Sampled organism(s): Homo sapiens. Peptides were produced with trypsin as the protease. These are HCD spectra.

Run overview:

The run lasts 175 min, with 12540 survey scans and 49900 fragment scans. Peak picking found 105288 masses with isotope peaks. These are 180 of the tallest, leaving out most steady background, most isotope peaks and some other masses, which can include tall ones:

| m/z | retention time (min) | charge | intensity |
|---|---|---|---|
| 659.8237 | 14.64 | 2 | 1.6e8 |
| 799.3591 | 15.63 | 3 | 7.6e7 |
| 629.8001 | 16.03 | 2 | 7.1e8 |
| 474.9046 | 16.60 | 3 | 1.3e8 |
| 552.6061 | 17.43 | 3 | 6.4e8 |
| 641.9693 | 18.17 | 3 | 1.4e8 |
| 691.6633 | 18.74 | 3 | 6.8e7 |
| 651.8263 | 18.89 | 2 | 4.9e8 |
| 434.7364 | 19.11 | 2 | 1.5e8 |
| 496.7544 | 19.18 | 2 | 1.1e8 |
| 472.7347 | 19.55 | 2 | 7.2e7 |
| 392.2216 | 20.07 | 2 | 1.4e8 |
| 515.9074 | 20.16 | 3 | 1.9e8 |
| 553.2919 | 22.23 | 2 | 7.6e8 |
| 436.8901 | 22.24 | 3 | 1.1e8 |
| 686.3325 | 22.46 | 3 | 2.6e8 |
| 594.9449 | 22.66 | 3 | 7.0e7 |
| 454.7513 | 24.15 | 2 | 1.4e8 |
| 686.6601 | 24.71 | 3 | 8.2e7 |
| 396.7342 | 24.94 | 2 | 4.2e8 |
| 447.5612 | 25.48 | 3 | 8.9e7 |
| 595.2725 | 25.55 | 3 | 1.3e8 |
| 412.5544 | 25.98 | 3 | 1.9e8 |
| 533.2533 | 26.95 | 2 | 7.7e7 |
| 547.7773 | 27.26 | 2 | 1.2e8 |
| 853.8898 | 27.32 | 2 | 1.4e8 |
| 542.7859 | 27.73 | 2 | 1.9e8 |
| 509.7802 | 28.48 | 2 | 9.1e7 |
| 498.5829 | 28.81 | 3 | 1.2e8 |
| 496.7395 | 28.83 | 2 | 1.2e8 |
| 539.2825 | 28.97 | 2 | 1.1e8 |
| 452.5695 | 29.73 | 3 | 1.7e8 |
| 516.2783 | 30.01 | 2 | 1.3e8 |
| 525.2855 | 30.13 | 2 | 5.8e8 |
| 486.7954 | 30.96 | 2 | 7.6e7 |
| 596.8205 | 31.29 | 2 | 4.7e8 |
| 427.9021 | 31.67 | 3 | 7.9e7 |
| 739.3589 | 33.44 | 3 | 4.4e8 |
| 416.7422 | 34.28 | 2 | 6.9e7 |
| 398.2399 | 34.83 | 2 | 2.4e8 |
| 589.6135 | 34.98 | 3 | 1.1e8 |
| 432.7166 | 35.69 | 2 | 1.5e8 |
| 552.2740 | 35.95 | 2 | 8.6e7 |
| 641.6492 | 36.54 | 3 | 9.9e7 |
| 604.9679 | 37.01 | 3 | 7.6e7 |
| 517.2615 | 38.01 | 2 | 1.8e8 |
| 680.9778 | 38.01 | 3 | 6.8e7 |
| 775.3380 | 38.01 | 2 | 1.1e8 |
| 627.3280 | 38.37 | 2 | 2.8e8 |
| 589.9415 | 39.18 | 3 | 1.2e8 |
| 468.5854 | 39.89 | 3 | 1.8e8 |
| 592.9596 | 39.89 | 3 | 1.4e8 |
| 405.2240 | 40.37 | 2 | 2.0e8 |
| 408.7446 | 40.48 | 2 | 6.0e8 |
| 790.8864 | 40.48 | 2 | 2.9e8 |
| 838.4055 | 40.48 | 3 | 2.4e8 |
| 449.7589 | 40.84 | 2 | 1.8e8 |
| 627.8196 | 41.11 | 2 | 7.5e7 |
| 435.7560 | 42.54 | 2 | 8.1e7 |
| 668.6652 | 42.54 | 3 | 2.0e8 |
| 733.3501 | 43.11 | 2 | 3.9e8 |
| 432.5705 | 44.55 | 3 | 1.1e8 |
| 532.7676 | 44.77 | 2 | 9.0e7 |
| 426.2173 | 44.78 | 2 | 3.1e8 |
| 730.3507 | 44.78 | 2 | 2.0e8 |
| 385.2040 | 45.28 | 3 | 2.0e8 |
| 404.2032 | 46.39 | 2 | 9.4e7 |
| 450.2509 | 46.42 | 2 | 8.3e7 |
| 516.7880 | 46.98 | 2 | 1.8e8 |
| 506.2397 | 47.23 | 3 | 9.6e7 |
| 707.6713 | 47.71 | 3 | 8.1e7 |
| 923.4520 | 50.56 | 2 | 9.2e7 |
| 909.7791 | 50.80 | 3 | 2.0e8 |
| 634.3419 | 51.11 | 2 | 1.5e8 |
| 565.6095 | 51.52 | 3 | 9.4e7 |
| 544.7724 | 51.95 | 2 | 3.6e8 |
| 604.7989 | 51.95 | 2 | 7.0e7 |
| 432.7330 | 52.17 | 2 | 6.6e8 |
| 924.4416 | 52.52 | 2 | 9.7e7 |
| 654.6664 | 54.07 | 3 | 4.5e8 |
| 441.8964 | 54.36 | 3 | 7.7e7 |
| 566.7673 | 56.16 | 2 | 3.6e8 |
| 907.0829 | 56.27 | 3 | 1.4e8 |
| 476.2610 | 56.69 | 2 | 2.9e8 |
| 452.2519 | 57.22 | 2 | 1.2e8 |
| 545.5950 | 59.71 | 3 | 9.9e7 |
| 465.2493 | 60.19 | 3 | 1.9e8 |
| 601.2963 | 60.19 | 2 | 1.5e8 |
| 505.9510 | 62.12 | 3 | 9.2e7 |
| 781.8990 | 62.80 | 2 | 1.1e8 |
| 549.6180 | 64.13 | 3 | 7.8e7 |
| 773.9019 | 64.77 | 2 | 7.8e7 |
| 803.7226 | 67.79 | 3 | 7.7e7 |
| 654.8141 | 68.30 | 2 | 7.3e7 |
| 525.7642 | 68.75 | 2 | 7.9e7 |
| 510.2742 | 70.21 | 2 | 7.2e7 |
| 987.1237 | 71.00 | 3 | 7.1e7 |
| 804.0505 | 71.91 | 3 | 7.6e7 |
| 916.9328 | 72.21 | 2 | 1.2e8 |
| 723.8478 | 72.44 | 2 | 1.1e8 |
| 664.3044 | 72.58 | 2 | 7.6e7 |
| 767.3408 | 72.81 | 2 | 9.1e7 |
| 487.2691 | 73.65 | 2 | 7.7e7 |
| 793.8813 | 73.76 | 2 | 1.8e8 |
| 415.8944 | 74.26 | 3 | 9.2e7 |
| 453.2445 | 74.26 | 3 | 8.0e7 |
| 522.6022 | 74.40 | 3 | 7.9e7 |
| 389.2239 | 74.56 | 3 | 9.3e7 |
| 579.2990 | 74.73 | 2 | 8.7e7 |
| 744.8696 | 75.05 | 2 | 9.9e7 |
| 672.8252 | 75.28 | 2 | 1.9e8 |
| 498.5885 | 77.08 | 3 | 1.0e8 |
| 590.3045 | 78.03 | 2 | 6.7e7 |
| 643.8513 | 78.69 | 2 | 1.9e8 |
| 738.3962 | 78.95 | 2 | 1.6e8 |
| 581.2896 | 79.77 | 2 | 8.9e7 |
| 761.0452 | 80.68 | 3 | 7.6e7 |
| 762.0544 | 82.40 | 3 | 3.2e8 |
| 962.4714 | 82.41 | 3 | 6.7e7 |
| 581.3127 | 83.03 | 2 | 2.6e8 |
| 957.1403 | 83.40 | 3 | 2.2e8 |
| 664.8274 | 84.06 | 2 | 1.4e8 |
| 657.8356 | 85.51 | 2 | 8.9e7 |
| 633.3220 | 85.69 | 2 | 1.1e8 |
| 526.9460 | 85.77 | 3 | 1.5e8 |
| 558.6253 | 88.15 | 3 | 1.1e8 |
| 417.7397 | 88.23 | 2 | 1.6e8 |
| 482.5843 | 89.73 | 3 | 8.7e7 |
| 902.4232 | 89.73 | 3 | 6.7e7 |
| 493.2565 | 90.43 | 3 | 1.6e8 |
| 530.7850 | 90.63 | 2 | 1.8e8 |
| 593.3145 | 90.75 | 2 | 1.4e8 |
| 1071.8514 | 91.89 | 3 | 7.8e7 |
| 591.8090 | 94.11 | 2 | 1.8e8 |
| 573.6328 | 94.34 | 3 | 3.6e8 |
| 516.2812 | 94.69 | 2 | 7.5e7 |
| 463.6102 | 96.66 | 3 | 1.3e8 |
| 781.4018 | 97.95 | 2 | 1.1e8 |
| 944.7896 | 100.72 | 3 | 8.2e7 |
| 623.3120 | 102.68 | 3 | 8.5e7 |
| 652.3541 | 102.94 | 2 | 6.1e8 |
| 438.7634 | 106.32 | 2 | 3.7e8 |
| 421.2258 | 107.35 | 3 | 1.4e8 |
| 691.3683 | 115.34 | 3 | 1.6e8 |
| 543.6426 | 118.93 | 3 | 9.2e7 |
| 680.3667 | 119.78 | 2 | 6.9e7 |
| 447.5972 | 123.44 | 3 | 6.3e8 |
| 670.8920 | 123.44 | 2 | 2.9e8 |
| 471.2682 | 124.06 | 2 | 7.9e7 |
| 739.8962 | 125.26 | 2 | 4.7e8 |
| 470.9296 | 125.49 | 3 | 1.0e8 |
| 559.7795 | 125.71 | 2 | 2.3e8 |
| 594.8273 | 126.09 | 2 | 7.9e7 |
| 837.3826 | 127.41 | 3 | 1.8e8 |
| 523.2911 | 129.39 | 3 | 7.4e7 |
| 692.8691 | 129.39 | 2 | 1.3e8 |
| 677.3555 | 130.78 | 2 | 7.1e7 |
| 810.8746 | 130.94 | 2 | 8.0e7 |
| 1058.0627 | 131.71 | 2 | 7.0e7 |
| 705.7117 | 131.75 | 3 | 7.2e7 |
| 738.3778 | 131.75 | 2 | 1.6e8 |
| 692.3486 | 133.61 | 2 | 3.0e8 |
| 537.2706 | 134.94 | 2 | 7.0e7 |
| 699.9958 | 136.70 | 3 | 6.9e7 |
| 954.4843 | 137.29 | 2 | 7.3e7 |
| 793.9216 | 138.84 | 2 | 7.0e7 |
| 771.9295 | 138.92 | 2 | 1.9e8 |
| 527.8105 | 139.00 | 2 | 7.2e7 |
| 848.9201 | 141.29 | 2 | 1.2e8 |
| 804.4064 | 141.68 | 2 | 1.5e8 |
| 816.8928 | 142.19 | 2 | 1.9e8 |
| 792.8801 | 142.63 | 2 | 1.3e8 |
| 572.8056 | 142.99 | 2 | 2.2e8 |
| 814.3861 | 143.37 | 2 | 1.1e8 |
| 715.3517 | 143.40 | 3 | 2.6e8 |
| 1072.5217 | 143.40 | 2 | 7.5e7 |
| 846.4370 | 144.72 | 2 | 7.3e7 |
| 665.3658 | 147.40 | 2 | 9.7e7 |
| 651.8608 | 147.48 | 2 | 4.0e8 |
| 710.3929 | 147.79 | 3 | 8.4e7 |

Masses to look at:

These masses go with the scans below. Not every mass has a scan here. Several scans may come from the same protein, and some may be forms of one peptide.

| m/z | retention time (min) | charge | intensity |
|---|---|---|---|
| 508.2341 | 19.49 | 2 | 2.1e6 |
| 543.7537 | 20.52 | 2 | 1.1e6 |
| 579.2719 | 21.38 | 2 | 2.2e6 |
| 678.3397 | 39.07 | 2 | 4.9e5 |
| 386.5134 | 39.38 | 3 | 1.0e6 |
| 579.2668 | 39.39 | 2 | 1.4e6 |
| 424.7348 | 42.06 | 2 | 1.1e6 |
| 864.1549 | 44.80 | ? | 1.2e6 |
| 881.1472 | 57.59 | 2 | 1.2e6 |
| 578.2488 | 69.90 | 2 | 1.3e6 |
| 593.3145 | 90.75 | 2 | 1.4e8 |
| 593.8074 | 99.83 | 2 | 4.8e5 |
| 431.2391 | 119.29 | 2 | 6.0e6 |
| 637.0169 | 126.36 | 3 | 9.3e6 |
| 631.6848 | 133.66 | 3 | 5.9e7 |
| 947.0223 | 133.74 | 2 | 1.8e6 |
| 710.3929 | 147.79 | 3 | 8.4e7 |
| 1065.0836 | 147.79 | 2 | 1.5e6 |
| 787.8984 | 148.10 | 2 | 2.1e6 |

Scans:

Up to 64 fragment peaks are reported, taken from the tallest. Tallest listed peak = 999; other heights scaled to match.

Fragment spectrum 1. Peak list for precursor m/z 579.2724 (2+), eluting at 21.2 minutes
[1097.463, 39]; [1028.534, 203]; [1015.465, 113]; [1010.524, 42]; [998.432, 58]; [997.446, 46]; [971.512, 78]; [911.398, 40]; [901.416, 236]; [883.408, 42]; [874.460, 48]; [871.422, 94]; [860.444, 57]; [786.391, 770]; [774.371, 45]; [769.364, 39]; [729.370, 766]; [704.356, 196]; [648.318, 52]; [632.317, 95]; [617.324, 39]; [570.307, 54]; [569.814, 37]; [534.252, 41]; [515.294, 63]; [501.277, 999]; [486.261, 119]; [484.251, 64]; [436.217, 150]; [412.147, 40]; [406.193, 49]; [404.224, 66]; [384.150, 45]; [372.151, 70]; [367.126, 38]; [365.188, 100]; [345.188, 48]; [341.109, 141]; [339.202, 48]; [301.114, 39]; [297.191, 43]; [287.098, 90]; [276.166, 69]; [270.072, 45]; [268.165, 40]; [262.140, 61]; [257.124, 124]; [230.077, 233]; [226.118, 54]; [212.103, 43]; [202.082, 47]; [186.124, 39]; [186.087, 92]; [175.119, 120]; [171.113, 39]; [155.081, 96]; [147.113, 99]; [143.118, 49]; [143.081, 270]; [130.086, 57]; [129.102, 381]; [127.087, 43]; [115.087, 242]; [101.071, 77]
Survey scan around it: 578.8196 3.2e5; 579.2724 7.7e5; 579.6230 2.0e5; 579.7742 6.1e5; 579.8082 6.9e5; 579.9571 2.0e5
Peptide: AANDGPMPQTR 99%
Annotation:
175.12: y1
276.17: y2
404.22: y3
501.28: y4
632.32: y5
729.37: y6
365.19: y6++
786.39: y7
901.42: y8
1015.47: y9
143.08: b2
257.12: b3
372.15: b4
484.25: y4-NH3
769.36: y7-NH3
883.41: y8-H2O
997.45: y9-H2O
998.43: y9-NH3
412.15: b5-NH3
115.09: a2
127.09: int(GP-CO)
155.08: int(GP)
186.09: int(AN)
202.08: int(ND-CO)
226.12: int(PQ)
230.08: int(ND)
287.10: int(NDG)
301.11: int(AND)
384.15: int(NDGP)
101.07: Q immonium

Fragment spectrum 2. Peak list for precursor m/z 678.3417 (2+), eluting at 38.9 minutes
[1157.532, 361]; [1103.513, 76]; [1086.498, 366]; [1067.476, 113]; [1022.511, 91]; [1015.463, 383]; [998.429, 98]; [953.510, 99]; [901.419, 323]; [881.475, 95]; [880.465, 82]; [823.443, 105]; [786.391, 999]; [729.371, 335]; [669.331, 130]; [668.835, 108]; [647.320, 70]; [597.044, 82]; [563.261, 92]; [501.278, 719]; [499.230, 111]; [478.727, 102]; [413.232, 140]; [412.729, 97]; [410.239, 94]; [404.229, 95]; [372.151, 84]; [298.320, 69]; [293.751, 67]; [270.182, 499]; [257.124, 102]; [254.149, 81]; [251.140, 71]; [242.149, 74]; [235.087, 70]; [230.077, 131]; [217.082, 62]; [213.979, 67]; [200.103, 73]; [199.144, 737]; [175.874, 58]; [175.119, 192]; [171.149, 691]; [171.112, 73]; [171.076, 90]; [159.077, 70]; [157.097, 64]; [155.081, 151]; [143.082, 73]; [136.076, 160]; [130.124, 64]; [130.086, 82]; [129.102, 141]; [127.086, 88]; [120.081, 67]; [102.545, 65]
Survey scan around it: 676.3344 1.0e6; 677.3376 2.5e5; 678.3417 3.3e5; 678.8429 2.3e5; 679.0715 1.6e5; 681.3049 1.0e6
Compared with scan 1, the neutral mass is about 198.14 Da heavier. Shared peaks include that scan's y1, y3, y4, y6, y7, y8 and y9.
Peptide: VVAANDGPMPQTR 99%
Annotation:
175.12: y1
404.23: y3
501.28: y4
729.37: y6
786.39: y7
901.42: y8
1015.46: y9
1086.50: y10
1157.53: y11
199.14: b2
270.18: b3
998.43: y9-NH3
499.23: y9-H2O++
171.15: a2
669.33: p-H2O++
127.09: int(GP-CO)
143.08: int(AA)
155.08: int(GP)
171.11: int(VA)
230.08: int(ND)
242.15: int(VAA)
257.12: int(AAN)
372.15: int(AAND)

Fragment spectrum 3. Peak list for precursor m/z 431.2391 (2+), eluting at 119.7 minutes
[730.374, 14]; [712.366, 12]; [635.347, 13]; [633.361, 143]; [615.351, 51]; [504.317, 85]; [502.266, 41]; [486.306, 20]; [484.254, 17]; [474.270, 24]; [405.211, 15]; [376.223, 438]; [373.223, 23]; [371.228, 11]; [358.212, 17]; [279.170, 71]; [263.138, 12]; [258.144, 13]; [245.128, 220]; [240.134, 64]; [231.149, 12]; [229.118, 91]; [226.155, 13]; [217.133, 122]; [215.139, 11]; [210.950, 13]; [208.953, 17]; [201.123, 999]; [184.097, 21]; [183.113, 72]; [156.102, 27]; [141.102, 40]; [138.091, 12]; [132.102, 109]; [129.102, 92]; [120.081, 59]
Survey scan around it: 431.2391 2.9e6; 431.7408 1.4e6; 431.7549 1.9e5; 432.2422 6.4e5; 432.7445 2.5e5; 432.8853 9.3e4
Peptide: DLEKPFL 99%
Annotation:
132.10: y1
279.17: y2
376.22: y3
504.32: y4
633.36: y5
229.12: b2
730.37: b6
358.21: y3-H2O
486.31: y4-H2O
615.35: y5-H2O
712.37: b6-H2O
201.12: a2
217.13: int(PF-CO)
226.16: int(KP)
240.13: int(EK-H2O)
245.13: int(PF)
258.14: int(EK)
371.23: int(LEK)
373.22: int(KPF)
502.27: int(EKPF)
120.08: F immonium

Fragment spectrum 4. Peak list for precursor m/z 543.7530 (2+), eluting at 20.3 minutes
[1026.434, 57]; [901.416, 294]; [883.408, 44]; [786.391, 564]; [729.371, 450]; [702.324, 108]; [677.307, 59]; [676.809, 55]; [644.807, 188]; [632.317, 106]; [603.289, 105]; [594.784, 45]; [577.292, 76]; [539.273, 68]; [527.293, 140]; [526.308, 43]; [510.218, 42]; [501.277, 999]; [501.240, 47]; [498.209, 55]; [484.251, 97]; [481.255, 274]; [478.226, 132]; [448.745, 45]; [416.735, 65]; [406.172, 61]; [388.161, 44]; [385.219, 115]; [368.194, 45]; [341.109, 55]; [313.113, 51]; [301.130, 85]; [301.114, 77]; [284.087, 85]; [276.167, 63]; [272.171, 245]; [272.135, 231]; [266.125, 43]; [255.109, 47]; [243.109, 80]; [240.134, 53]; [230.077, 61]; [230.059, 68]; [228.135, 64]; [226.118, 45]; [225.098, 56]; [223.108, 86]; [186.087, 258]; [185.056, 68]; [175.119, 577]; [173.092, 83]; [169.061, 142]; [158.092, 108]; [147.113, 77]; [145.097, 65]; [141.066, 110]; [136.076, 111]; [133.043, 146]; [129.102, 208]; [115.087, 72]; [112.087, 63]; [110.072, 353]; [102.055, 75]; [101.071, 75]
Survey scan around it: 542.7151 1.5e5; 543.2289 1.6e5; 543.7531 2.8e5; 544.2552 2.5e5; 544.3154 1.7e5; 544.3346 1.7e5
Against scan 1, the neutral mass is about 71.04 Da lighter. Shared peaks include scan 1's y1, y2, y4, y5, y6, y7 and y8. Shifted by that mass: scan 1's b3 to 186.09 (b2 here), b4 to 301.11 (b3 here).
Peptide: ANDGPMPQTR 99%
Annotation:
175.12: y1
276.17: y2
501.28: y4
632.32: y5
729.37: y6
786.39: y7
901.42: y8
186.09: b2
301.11: b3
484.25: y4-NH3
883.41: y8-H2O
169.06: b2-NH3
284.09: b3-NH3
341.11: b4-NH3
158.09: a2
226.12: int(PQ)
230.08: int(ND)
101.07: Q immonium
112.09: R-NH3 immonium

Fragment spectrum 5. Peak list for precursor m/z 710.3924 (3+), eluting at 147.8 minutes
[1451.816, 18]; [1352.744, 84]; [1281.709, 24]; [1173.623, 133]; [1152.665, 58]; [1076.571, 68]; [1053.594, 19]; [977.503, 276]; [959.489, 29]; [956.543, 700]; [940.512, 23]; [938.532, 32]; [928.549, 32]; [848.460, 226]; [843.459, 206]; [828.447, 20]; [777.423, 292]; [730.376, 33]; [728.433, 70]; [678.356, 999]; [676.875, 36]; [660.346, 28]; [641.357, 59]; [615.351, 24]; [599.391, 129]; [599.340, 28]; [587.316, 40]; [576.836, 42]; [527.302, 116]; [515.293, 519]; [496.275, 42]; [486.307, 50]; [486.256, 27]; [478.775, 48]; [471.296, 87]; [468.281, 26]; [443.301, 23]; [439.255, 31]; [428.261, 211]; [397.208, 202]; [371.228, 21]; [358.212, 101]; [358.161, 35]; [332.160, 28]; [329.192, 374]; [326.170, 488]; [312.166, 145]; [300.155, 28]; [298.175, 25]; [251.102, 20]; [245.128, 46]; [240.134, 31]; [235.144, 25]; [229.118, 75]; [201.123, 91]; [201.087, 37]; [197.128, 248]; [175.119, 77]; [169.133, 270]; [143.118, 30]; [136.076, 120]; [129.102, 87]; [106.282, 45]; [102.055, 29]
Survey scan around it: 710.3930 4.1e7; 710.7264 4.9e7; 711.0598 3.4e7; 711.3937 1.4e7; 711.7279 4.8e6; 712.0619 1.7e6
Peptide: DLEKPFLLPVEAVYSVPGR 99%
Annotation:
175.12: y1
329.19: y3
428.26: y4
515.29: y5
678.36: y6
777.42: y7
848.46: y8
977.50: y9
1076.57: y10
1173.62: y11
587.32: y11++
229.12: b2
358.16: b3
486.26: b4
730.38: b6
843.46: b7
956.54: b8
478.78: b8++
1053.59: b9
527.30: b9++
1152.67: b10
576.84: b10++
1281.71: b11
641.36: b11++
1352.74: b12
676.88: b12++
1451.82: b13
312.17: y3-NH3
660.35: y6-H2O
959.49: y9-H2O
938.53: b8-H2O
940.51: b17-H2O++
201.12: a2
928.55: a8
169.13: int(PV-CO)
197.13: int(PV)
201.09: int(EA)
245.13: int(PF)
251.10: int(YS)
300.16: int(VEA)
326.17: int(PVE)
358.21: int(PFL)
371.23: int(LEK)
397.21: int(PVEA)
439.26: int(LPVE)
468.28: int(LEKP)
471.30: int(PFLL)
486.31: int(KPFL)
496.28: int(PVEAV)
102.06: E immonium
136.08: Y immonium

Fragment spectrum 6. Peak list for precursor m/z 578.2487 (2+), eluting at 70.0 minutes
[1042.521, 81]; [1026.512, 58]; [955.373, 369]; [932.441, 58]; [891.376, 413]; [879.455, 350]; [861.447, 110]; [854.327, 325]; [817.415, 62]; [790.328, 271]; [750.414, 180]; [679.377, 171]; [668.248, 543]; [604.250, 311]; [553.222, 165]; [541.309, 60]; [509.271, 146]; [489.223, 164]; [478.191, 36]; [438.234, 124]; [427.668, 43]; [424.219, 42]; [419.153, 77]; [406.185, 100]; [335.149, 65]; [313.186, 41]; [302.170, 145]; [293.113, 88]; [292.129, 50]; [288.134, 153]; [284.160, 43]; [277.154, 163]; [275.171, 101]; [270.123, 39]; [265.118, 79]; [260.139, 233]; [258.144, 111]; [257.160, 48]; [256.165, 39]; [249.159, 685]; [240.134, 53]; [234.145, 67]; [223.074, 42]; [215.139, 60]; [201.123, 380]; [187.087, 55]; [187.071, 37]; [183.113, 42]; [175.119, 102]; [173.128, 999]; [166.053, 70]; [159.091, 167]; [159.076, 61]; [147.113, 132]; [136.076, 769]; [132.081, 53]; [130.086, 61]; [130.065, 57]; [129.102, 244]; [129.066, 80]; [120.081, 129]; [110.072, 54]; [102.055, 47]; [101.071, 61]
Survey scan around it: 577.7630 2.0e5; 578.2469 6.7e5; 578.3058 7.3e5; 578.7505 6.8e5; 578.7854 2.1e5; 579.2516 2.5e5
Peptide: SLTWDM[Oxidation]AC[Carbamidomethyl]R 99%
Annotation:
175.12: y1
335.15: y2
406.19: y3
553.22: y4
668.25: y5
854.33: y6
427.67: y6++
955.37: y7
478.19: y7++
201.12: b2
302.17: b3
489.22: y4-CH4SO
604.25: y5-CH4SO
790.33: y6-CH4SO
419.15: y6-NH3++
891.38: y7-CH4SO
183.11: b2-H2O
284.16: b3-H2O
173.13: a2
159.09: W immonium

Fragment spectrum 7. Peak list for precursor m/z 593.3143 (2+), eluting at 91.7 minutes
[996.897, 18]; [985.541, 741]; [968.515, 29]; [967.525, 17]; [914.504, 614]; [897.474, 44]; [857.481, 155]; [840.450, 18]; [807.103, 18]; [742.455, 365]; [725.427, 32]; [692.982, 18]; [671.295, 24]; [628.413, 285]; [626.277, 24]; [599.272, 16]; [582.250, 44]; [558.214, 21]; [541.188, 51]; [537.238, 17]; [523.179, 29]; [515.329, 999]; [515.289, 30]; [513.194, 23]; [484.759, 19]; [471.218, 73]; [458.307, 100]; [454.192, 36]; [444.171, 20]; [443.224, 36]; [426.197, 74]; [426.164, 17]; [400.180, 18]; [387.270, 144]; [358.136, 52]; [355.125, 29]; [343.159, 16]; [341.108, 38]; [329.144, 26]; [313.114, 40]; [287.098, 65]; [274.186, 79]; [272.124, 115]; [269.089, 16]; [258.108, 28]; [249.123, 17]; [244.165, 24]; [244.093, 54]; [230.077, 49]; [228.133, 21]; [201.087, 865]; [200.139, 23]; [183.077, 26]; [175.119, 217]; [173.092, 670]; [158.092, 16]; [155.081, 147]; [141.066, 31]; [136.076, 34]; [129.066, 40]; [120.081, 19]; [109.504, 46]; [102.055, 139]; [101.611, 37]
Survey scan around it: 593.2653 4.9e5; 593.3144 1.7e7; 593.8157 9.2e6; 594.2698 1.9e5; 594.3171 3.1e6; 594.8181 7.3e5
Peptide: AEAGDNLGALVR 99%
Annotation:
175.12: y1
274.19: y2
387.27: y3
458.31: y4
515.33: y5
628.41: y6
742.46: y7
857.48: y8
914.50: y9
985.54: y10
201.09: b2
272.12: b3
329.14: b4
444.17: b5
558.21: b6
671.30: b7
158.09: y1-NH3
725.43: y7-NH3
840.45: y8-NH3
897.47: y9-NH3
967.53: y10-H2O
968.52: y10-NH3
484.76: y10-NH3++
183.08: b2-H2O
426.16: b5-H2O
541.19: b6-NH3
173.09: a2
129.07: int(AG)
200.14: int(NL-CO)
228.13: int(NL)
230.08: int(DN)
244.09: int(AGD)
258.11: int(EAG)
287.10: int(GDN)
343.16: int(DNL)
358.14: int(AGDN)
400.18: int(GDNL)
102.06: E immonium

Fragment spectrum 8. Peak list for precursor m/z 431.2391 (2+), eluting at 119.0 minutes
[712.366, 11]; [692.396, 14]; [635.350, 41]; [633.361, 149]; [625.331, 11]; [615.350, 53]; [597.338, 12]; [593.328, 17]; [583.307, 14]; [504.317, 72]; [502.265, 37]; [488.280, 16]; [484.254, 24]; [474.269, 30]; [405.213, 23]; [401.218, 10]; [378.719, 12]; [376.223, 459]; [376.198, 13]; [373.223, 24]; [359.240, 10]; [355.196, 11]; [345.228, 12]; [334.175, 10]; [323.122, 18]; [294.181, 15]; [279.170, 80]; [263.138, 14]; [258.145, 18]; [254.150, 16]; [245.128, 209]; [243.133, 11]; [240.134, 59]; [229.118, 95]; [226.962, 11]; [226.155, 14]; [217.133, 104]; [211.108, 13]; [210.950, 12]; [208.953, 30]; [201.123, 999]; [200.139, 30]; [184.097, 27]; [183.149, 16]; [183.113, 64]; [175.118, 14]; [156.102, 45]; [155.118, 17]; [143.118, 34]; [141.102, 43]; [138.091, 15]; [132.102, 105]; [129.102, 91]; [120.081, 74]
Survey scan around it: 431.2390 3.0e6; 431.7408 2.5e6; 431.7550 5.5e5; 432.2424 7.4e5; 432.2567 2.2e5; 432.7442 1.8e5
Same precursor as scan 3. Shared peaks include that scan's b2, y1, y2, y3, y4 and y5.
Peptide: DLEKPFL 98%
Annotation:
132.10: y1
279.17: y2
376.22: y3
504.32: y4
633.36: y5
229.12: b2
583.31: b5
615.35: y5-H2O
211.11: b2-H2O
712.37: b6-H2O
201.12: a2
217.13: int(PF-CO)
226.16: int(KP)
240.13: int(EK-H2O)
243.13: int(LE)
245.13: int(PF)
258.15: int(EK)
355.20: int(EKP)
373.22: int(KPF)
502.27: int(EKPF)
120.08: F immonium

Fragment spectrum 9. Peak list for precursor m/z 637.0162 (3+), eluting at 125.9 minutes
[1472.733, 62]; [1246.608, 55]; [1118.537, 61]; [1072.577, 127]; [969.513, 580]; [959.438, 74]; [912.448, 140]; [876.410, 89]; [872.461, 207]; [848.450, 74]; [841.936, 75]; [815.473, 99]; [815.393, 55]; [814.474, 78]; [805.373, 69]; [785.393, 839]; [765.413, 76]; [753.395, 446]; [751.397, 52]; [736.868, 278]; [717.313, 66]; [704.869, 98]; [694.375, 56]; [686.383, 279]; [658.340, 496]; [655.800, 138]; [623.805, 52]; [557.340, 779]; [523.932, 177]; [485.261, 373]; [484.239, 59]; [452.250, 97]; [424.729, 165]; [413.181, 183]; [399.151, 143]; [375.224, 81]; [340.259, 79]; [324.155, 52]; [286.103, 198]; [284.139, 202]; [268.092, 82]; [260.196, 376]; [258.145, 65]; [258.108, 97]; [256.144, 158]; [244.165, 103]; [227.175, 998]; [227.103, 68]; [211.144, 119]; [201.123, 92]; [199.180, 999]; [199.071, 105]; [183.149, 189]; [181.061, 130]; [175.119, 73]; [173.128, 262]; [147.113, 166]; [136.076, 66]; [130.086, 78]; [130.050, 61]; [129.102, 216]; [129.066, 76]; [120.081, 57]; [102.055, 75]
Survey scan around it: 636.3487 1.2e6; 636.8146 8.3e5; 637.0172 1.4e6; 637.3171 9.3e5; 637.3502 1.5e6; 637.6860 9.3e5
Peptide: IILPPEKELAM[Oxidation]PGEDLK 99%
Annotation:
147.11: y1
260.20: y2
375.22: y3
658.34: y6
805.37: y7
876.41: y8
1118.54: y10
1472.73: y13
736.87: y13++
785.39: y14++
523.93: y14+++
841.94: y15++
227.18: b2
340.26: b3
129.10: y1-H2O
130.09: y1-NH3
704.87: y13-CH4SO++
753.40: y14-CH4SO++
199.18: a2
324.16: int(PPE)
399.15: int(PGED)
452.25: int(PPEK)
484.24: int(PEKE)
694.38: int(PPEKEL)
102.06: E immonium

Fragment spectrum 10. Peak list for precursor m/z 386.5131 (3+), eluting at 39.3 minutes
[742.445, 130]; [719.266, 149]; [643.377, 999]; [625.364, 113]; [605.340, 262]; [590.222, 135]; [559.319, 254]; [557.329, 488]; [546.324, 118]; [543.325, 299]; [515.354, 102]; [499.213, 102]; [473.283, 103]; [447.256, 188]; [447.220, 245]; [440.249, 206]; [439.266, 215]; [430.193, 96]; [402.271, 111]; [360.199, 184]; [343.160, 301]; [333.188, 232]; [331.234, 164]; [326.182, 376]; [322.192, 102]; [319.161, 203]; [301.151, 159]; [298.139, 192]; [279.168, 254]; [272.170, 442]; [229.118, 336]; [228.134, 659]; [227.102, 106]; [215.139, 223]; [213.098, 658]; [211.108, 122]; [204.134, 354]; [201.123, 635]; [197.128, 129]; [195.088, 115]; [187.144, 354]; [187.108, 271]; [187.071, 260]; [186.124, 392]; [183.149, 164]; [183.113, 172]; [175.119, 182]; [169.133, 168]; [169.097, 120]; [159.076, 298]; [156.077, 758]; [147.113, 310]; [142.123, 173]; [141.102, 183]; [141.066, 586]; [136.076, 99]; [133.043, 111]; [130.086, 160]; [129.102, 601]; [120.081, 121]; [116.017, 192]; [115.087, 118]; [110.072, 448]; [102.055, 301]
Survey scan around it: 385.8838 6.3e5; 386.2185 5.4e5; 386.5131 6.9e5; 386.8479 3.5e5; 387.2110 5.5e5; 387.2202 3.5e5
Peptide: KGDEC[Carbamidomethyl]ELLGH 99%
Annotation:
156.08: y1
213.10: y2
326.18: y3
439.27: y4
186.12: b2
301.15: b3
430.19: b4
590.22: b5
719.27: b6
195.09: y2-H2O
169.10: b2-NH3
102.06: E immonium
110.07: H immonium
133.04: C(cam) immonium

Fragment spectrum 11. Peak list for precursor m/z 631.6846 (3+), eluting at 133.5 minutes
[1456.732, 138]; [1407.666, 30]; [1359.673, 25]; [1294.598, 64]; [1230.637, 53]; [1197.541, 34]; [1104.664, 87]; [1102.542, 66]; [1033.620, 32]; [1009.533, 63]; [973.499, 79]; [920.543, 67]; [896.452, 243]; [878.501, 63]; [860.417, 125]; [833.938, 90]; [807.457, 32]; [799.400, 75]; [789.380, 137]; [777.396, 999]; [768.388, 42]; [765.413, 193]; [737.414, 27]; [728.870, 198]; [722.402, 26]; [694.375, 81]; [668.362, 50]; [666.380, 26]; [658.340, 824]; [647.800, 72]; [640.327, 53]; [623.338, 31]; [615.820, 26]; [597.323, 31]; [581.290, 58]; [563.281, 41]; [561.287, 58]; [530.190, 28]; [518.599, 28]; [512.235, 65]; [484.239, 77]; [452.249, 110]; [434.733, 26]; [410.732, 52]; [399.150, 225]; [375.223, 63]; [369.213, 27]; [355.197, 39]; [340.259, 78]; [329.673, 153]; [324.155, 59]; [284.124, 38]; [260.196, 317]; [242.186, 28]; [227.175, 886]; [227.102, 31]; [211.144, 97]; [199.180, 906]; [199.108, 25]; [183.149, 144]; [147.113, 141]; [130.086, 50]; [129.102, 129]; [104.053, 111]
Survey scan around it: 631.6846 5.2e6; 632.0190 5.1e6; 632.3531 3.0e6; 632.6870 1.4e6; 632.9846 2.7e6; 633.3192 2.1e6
Compared with scan 9, the neutral mass is about 15.99 Da lighter. The peaks in common include scan 9's b2, b3, y1, y2, y3 and y6. Shifted by that mass, divided by the ion's charge: scan 9's y7 to 789.38, y8 to 860.42, y10 to 1102.54, y13 to 1456.73, y13++ to 728.87.
Peptide: IILPPEKELAMPGEDLK 99%
Annotation:
147.11: y1
260.20: y2
375.22: y3
561.29: y5
658.34: y6
329.67: y6++
789.38: y7
860.42: y8
973.50: y9
1102.54: y10
1230.64: y11
615.82: y11++
1359.67: y12
1456.73: y13
728.87: y13++
777.40: y14++
518.60: y14+++
833.94: y15++
227.18: b2
340.26: b3
920.54: b8
1033.62: b9
1104.66: b10
129.10: y1-H2O
130.09: y1-NH3
242.19: y2-H2O
640.33: y6-H2O
768.39: y14-H2O++
199.18: a2
183.15: int(LP-CO)
199.11: int(PE-CO)
211.14: int(LP)
227.10: int(PE)
284.12: int(PGE)
324.16: int(PPE)
355.20: int(PEK)
399.15: int(PGED)
452.25: int(PPEK)
484.24: int(PEKE)
512.24: int(PGEDL)
581.29: int(PPEKE)
597.32: int(PEKEL)
668.36: int(PEKELA)
694.38: int(PPEKEL)
104.05: M immonium

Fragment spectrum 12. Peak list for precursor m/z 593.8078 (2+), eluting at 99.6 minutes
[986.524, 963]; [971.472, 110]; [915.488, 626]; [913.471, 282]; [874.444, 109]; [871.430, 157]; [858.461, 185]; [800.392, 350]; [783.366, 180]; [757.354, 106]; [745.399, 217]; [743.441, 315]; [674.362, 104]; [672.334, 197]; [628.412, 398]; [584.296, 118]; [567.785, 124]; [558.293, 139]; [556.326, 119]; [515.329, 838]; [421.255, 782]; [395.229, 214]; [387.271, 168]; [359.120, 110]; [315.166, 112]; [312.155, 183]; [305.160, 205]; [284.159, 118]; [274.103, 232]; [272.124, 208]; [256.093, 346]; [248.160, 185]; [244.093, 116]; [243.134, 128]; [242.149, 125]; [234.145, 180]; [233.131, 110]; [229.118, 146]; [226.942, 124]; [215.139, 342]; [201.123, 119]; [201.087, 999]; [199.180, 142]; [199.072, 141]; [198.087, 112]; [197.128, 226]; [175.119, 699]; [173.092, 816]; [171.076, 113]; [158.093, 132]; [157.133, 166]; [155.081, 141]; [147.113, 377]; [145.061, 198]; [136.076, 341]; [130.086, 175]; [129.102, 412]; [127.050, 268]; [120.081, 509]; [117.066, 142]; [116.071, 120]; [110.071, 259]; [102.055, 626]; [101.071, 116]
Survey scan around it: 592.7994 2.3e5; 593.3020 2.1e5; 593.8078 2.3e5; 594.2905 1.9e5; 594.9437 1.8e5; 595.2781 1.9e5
Against scan 7, the neutral mass is about 0.99 Da heavier. Shared peaks include scan 7's b2, b3, y1, y3, y5 and y6. Shifted by that mass: scan 7's y7 to 743.44, y8 to 858.46, y9 to 915.49, y10 to 986.52.
Peptide: AEAGDN[Deamidated]LGALVR 99%
Annotation:
175.12: y1
387.27: y3
515.33: y5
628.41: y6
743.44: y7
858.46: y8
915.49: y9
986.52: y10
558.29: y11++
201.09: b2
272.12: b3
158.09: y1-NH3
173.09: a2
242.15: int(LGA)
244.09: int(AGD)
359.12: int(AGDN[Deamidated])
102.06: E immonium

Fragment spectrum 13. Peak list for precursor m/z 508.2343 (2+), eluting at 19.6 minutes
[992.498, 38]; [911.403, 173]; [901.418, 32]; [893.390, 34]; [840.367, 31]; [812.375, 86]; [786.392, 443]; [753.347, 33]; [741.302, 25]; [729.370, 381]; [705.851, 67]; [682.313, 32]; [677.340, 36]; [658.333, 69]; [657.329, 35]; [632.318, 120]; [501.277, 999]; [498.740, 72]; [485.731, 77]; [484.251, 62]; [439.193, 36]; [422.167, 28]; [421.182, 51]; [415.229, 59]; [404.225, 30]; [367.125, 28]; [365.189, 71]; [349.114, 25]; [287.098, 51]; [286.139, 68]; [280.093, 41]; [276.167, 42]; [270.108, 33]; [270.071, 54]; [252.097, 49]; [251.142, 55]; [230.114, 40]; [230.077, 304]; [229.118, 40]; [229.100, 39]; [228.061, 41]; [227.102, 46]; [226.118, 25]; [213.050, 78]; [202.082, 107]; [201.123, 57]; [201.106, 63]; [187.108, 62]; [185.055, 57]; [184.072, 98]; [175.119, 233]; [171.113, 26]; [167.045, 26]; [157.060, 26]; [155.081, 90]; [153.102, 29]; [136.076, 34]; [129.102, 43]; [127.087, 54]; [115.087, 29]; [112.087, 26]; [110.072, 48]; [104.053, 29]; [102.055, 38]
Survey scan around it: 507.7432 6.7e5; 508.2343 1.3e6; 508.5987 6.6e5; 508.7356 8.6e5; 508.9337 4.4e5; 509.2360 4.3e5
Relative to scan 4, this peptide measures about 71.04 Da lighter. The peaks in common include scan 4's y1, y2, y4, y5, y6, y7 and y8. Shifted by that mass: that scan's b3 to 230.08 (b2 here).
Peptide: NDGPMPQTR 99%
Annotation:
175.12: y1
276.17: y2
404.23: y3
501.28: y4
251.14: y4++
632.32: y5
729.37: y6
365.19: y6++
786.39: y7
901.42: y8
230.08: b2
287.10: b3
484.25: y4-NH3
213.05: b2-NH3
270.07: b3-NH3
367.13: b4-NH3
202.08: a2
127.09: int(GP-CO)
155.08: int(GP)
201.11: int(PM-CO)
226.12: int(PQ)
229.10: int(PM)
230.11: int(QT)
270.11: int(DGP)
104.05: M immonium
112.09: R-NH3 immonium

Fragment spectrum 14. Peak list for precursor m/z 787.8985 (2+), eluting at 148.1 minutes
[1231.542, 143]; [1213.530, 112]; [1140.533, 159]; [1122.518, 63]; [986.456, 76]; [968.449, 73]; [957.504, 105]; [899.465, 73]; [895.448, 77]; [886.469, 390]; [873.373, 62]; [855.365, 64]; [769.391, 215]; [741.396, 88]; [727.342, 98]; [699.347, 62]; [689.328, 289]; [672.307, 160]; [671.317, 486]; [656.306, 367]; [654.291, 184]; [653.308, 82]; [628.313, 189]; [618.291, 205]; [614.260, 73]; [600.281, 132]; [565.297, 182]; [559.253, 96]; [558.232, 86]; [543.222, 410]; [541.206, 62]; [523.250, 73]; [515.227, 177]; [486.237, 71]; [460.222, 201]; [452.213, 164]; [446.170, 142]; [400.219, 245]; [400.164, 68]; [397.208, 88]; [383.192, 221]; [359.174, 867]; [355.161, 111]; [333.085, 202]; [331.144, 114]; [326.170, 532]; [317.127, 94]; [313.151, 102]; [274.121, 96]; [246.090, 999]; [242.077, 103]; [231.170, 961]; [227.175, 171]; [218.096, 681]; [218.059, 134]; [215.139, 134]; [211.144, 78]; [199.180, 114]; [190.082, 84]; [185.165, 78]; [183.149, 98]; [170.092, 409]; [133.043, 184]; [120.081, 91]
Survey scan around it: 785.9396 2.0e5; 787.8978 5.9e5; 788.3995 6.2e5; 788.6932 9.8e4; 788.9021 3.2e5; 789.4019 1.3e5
Peptide: NMITGTAPLDGC[Carbamidomethyl]ILV 99%
Annotation:
231.17: y2
886.47: y8
957.50: y9
246.09: b2
359.17: b3
460.22: b4
618.29: b6
689.33: b7
899.47: b9
1231.54: b12
600.28: b6-H2O
671.32: b7-H2O
672.31: b7-NH3
1213.53: b12-H2O
218.10: a2
183.15: int(PL-CO)
199.18: int(IL-CO)
211.14: int(PL)
215.14: int(IT)
218.06: int(GC[Carbamidomethyl])
227.18: int(IL)
274.12: int(C[Carbamidomethyl]I)
326.17: int(PLD)
331.14: int(GC[Carbamidomethyl]I)
333.09: int(DGC[Carbamidomethyl])
383.19: int(PLDG)
397.21: int(APLD)
446.17: int(LDGC[Carbamidomethyl])
543.22: int(PLDGC[Carbamidomethyl])
656.31: int(PLDGC[Carbamidomethyl]I)
133.04: C(cam) immonium

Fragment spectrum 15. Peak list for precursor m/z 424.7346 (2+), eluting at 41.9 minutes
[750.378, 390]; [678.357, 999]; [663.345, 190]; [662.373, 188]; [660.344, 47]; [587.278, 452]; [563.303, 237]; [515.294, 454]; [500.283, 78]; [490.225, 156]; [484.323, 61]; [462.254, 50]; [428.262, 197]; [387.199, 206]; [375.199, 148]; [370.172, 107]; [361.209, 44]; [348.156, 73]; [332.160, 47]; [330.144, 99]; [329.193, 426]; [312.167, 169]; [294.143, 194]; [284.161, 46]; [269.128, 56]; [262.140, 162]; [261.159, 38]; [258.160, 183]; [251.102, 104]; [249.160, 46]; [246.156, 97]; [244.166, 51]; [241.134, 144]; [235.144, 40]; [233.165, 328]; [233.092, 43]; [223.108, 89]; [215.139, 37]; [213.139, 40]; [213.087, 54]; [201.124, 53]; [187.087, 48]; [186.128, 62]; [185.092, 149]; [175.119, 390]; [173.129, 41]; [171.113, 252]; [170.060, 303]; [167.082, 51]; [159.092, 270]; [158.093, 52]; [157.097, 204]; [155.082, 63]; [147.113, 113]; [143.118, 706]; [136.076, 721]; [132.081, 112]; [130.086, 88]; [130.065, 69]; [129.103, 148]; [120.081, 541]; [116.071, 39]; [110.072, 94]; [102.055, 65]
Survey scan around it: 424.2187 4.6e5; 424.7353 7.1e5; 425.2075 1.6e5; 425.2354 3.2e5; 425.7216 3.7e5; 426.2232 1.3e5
Compared with scan 5, this peptide measures about 1280.70 Da lighter. The peaks in common include that scan's y1, y3, y4, y5 and y6. Moved by the same mass: scan 5's b13 to 171.11 (b2 here).
Peptide: AVYSVPGR 99%
Annotation:
175.12: y1
329.19: y3
428.26: y4
515.29: y5
678.36: y6
171.11: b2
158.09: y1-NH3
312.17: y3-NH3
660.34: y6-H2O
143.12: a2
284.16: int(SVP)
136.08: Y immonium

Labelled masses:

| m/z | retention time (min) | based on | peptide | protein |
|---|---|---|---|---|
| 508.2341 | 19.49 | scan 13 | NDGPMPQTR | TUFM |
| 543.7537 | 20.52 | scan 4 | ANDGPMPQTR | TUFM |
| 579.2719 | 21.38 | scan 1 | AANDGPMPQTR | TUFM |
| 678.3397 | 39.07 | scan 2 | VVAANDGPMPQTR | TUFM |
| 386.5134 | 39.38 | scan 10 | KGDEC[Carbamidomethyl]ELLGH | TUFM |
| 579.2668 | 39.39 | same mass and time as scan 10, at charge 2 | KGDEC[Carbamidomethyl]ELLGH | TUFM |
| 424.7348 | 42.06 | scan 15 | AVYSVPGR | TUFM |
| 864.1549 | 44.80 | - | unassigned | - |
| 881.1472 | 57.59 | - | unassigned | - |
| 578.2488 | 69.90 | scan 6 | SLTWDM[Oxidation]AC[Carbamidomethyl]R | TUFM |
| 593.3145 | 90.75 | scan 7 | AEAGDNLGALVR | TUFM |
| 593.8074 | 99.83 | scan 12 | AEAGDN[Deamidated]LGALVR | TUFM |
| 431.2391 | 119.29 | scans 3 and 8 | DLEKPFL | TUFM |
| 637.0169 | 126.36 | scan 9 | IILPPEKELAM[Oxidation]PGEDLK | TUFM |
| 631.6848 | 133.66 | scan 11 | IILPPEKELAMPGEDLK | TUFM |
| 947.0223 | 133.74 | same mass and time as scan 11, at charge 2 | IILPPEKELAMPGEDLK | TUFM |
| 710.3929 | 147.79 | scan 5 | DLEKPFLLPVEAVYSVPGR | TUFM |
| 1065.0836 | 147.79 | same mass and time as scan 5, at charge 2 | DLEKPFLLPVEAVYSVPGR | TUFM |
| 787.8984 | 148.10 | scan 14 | NMITGTAPLDGC[Carbamidomethyl]ILV | TUFM |

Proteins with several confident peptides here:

- Scans 1, 2, 3, 4, 5, 6, 7, 8, 9, 10, 11, 12, 13, 14 and 15: 12 peptides of Elongation factor Tu, mitochondrial (TUFM, P49411). These scans cover residues 139-165, 256-274, 289-298, 319-330 and 383-408 of its 455 residues.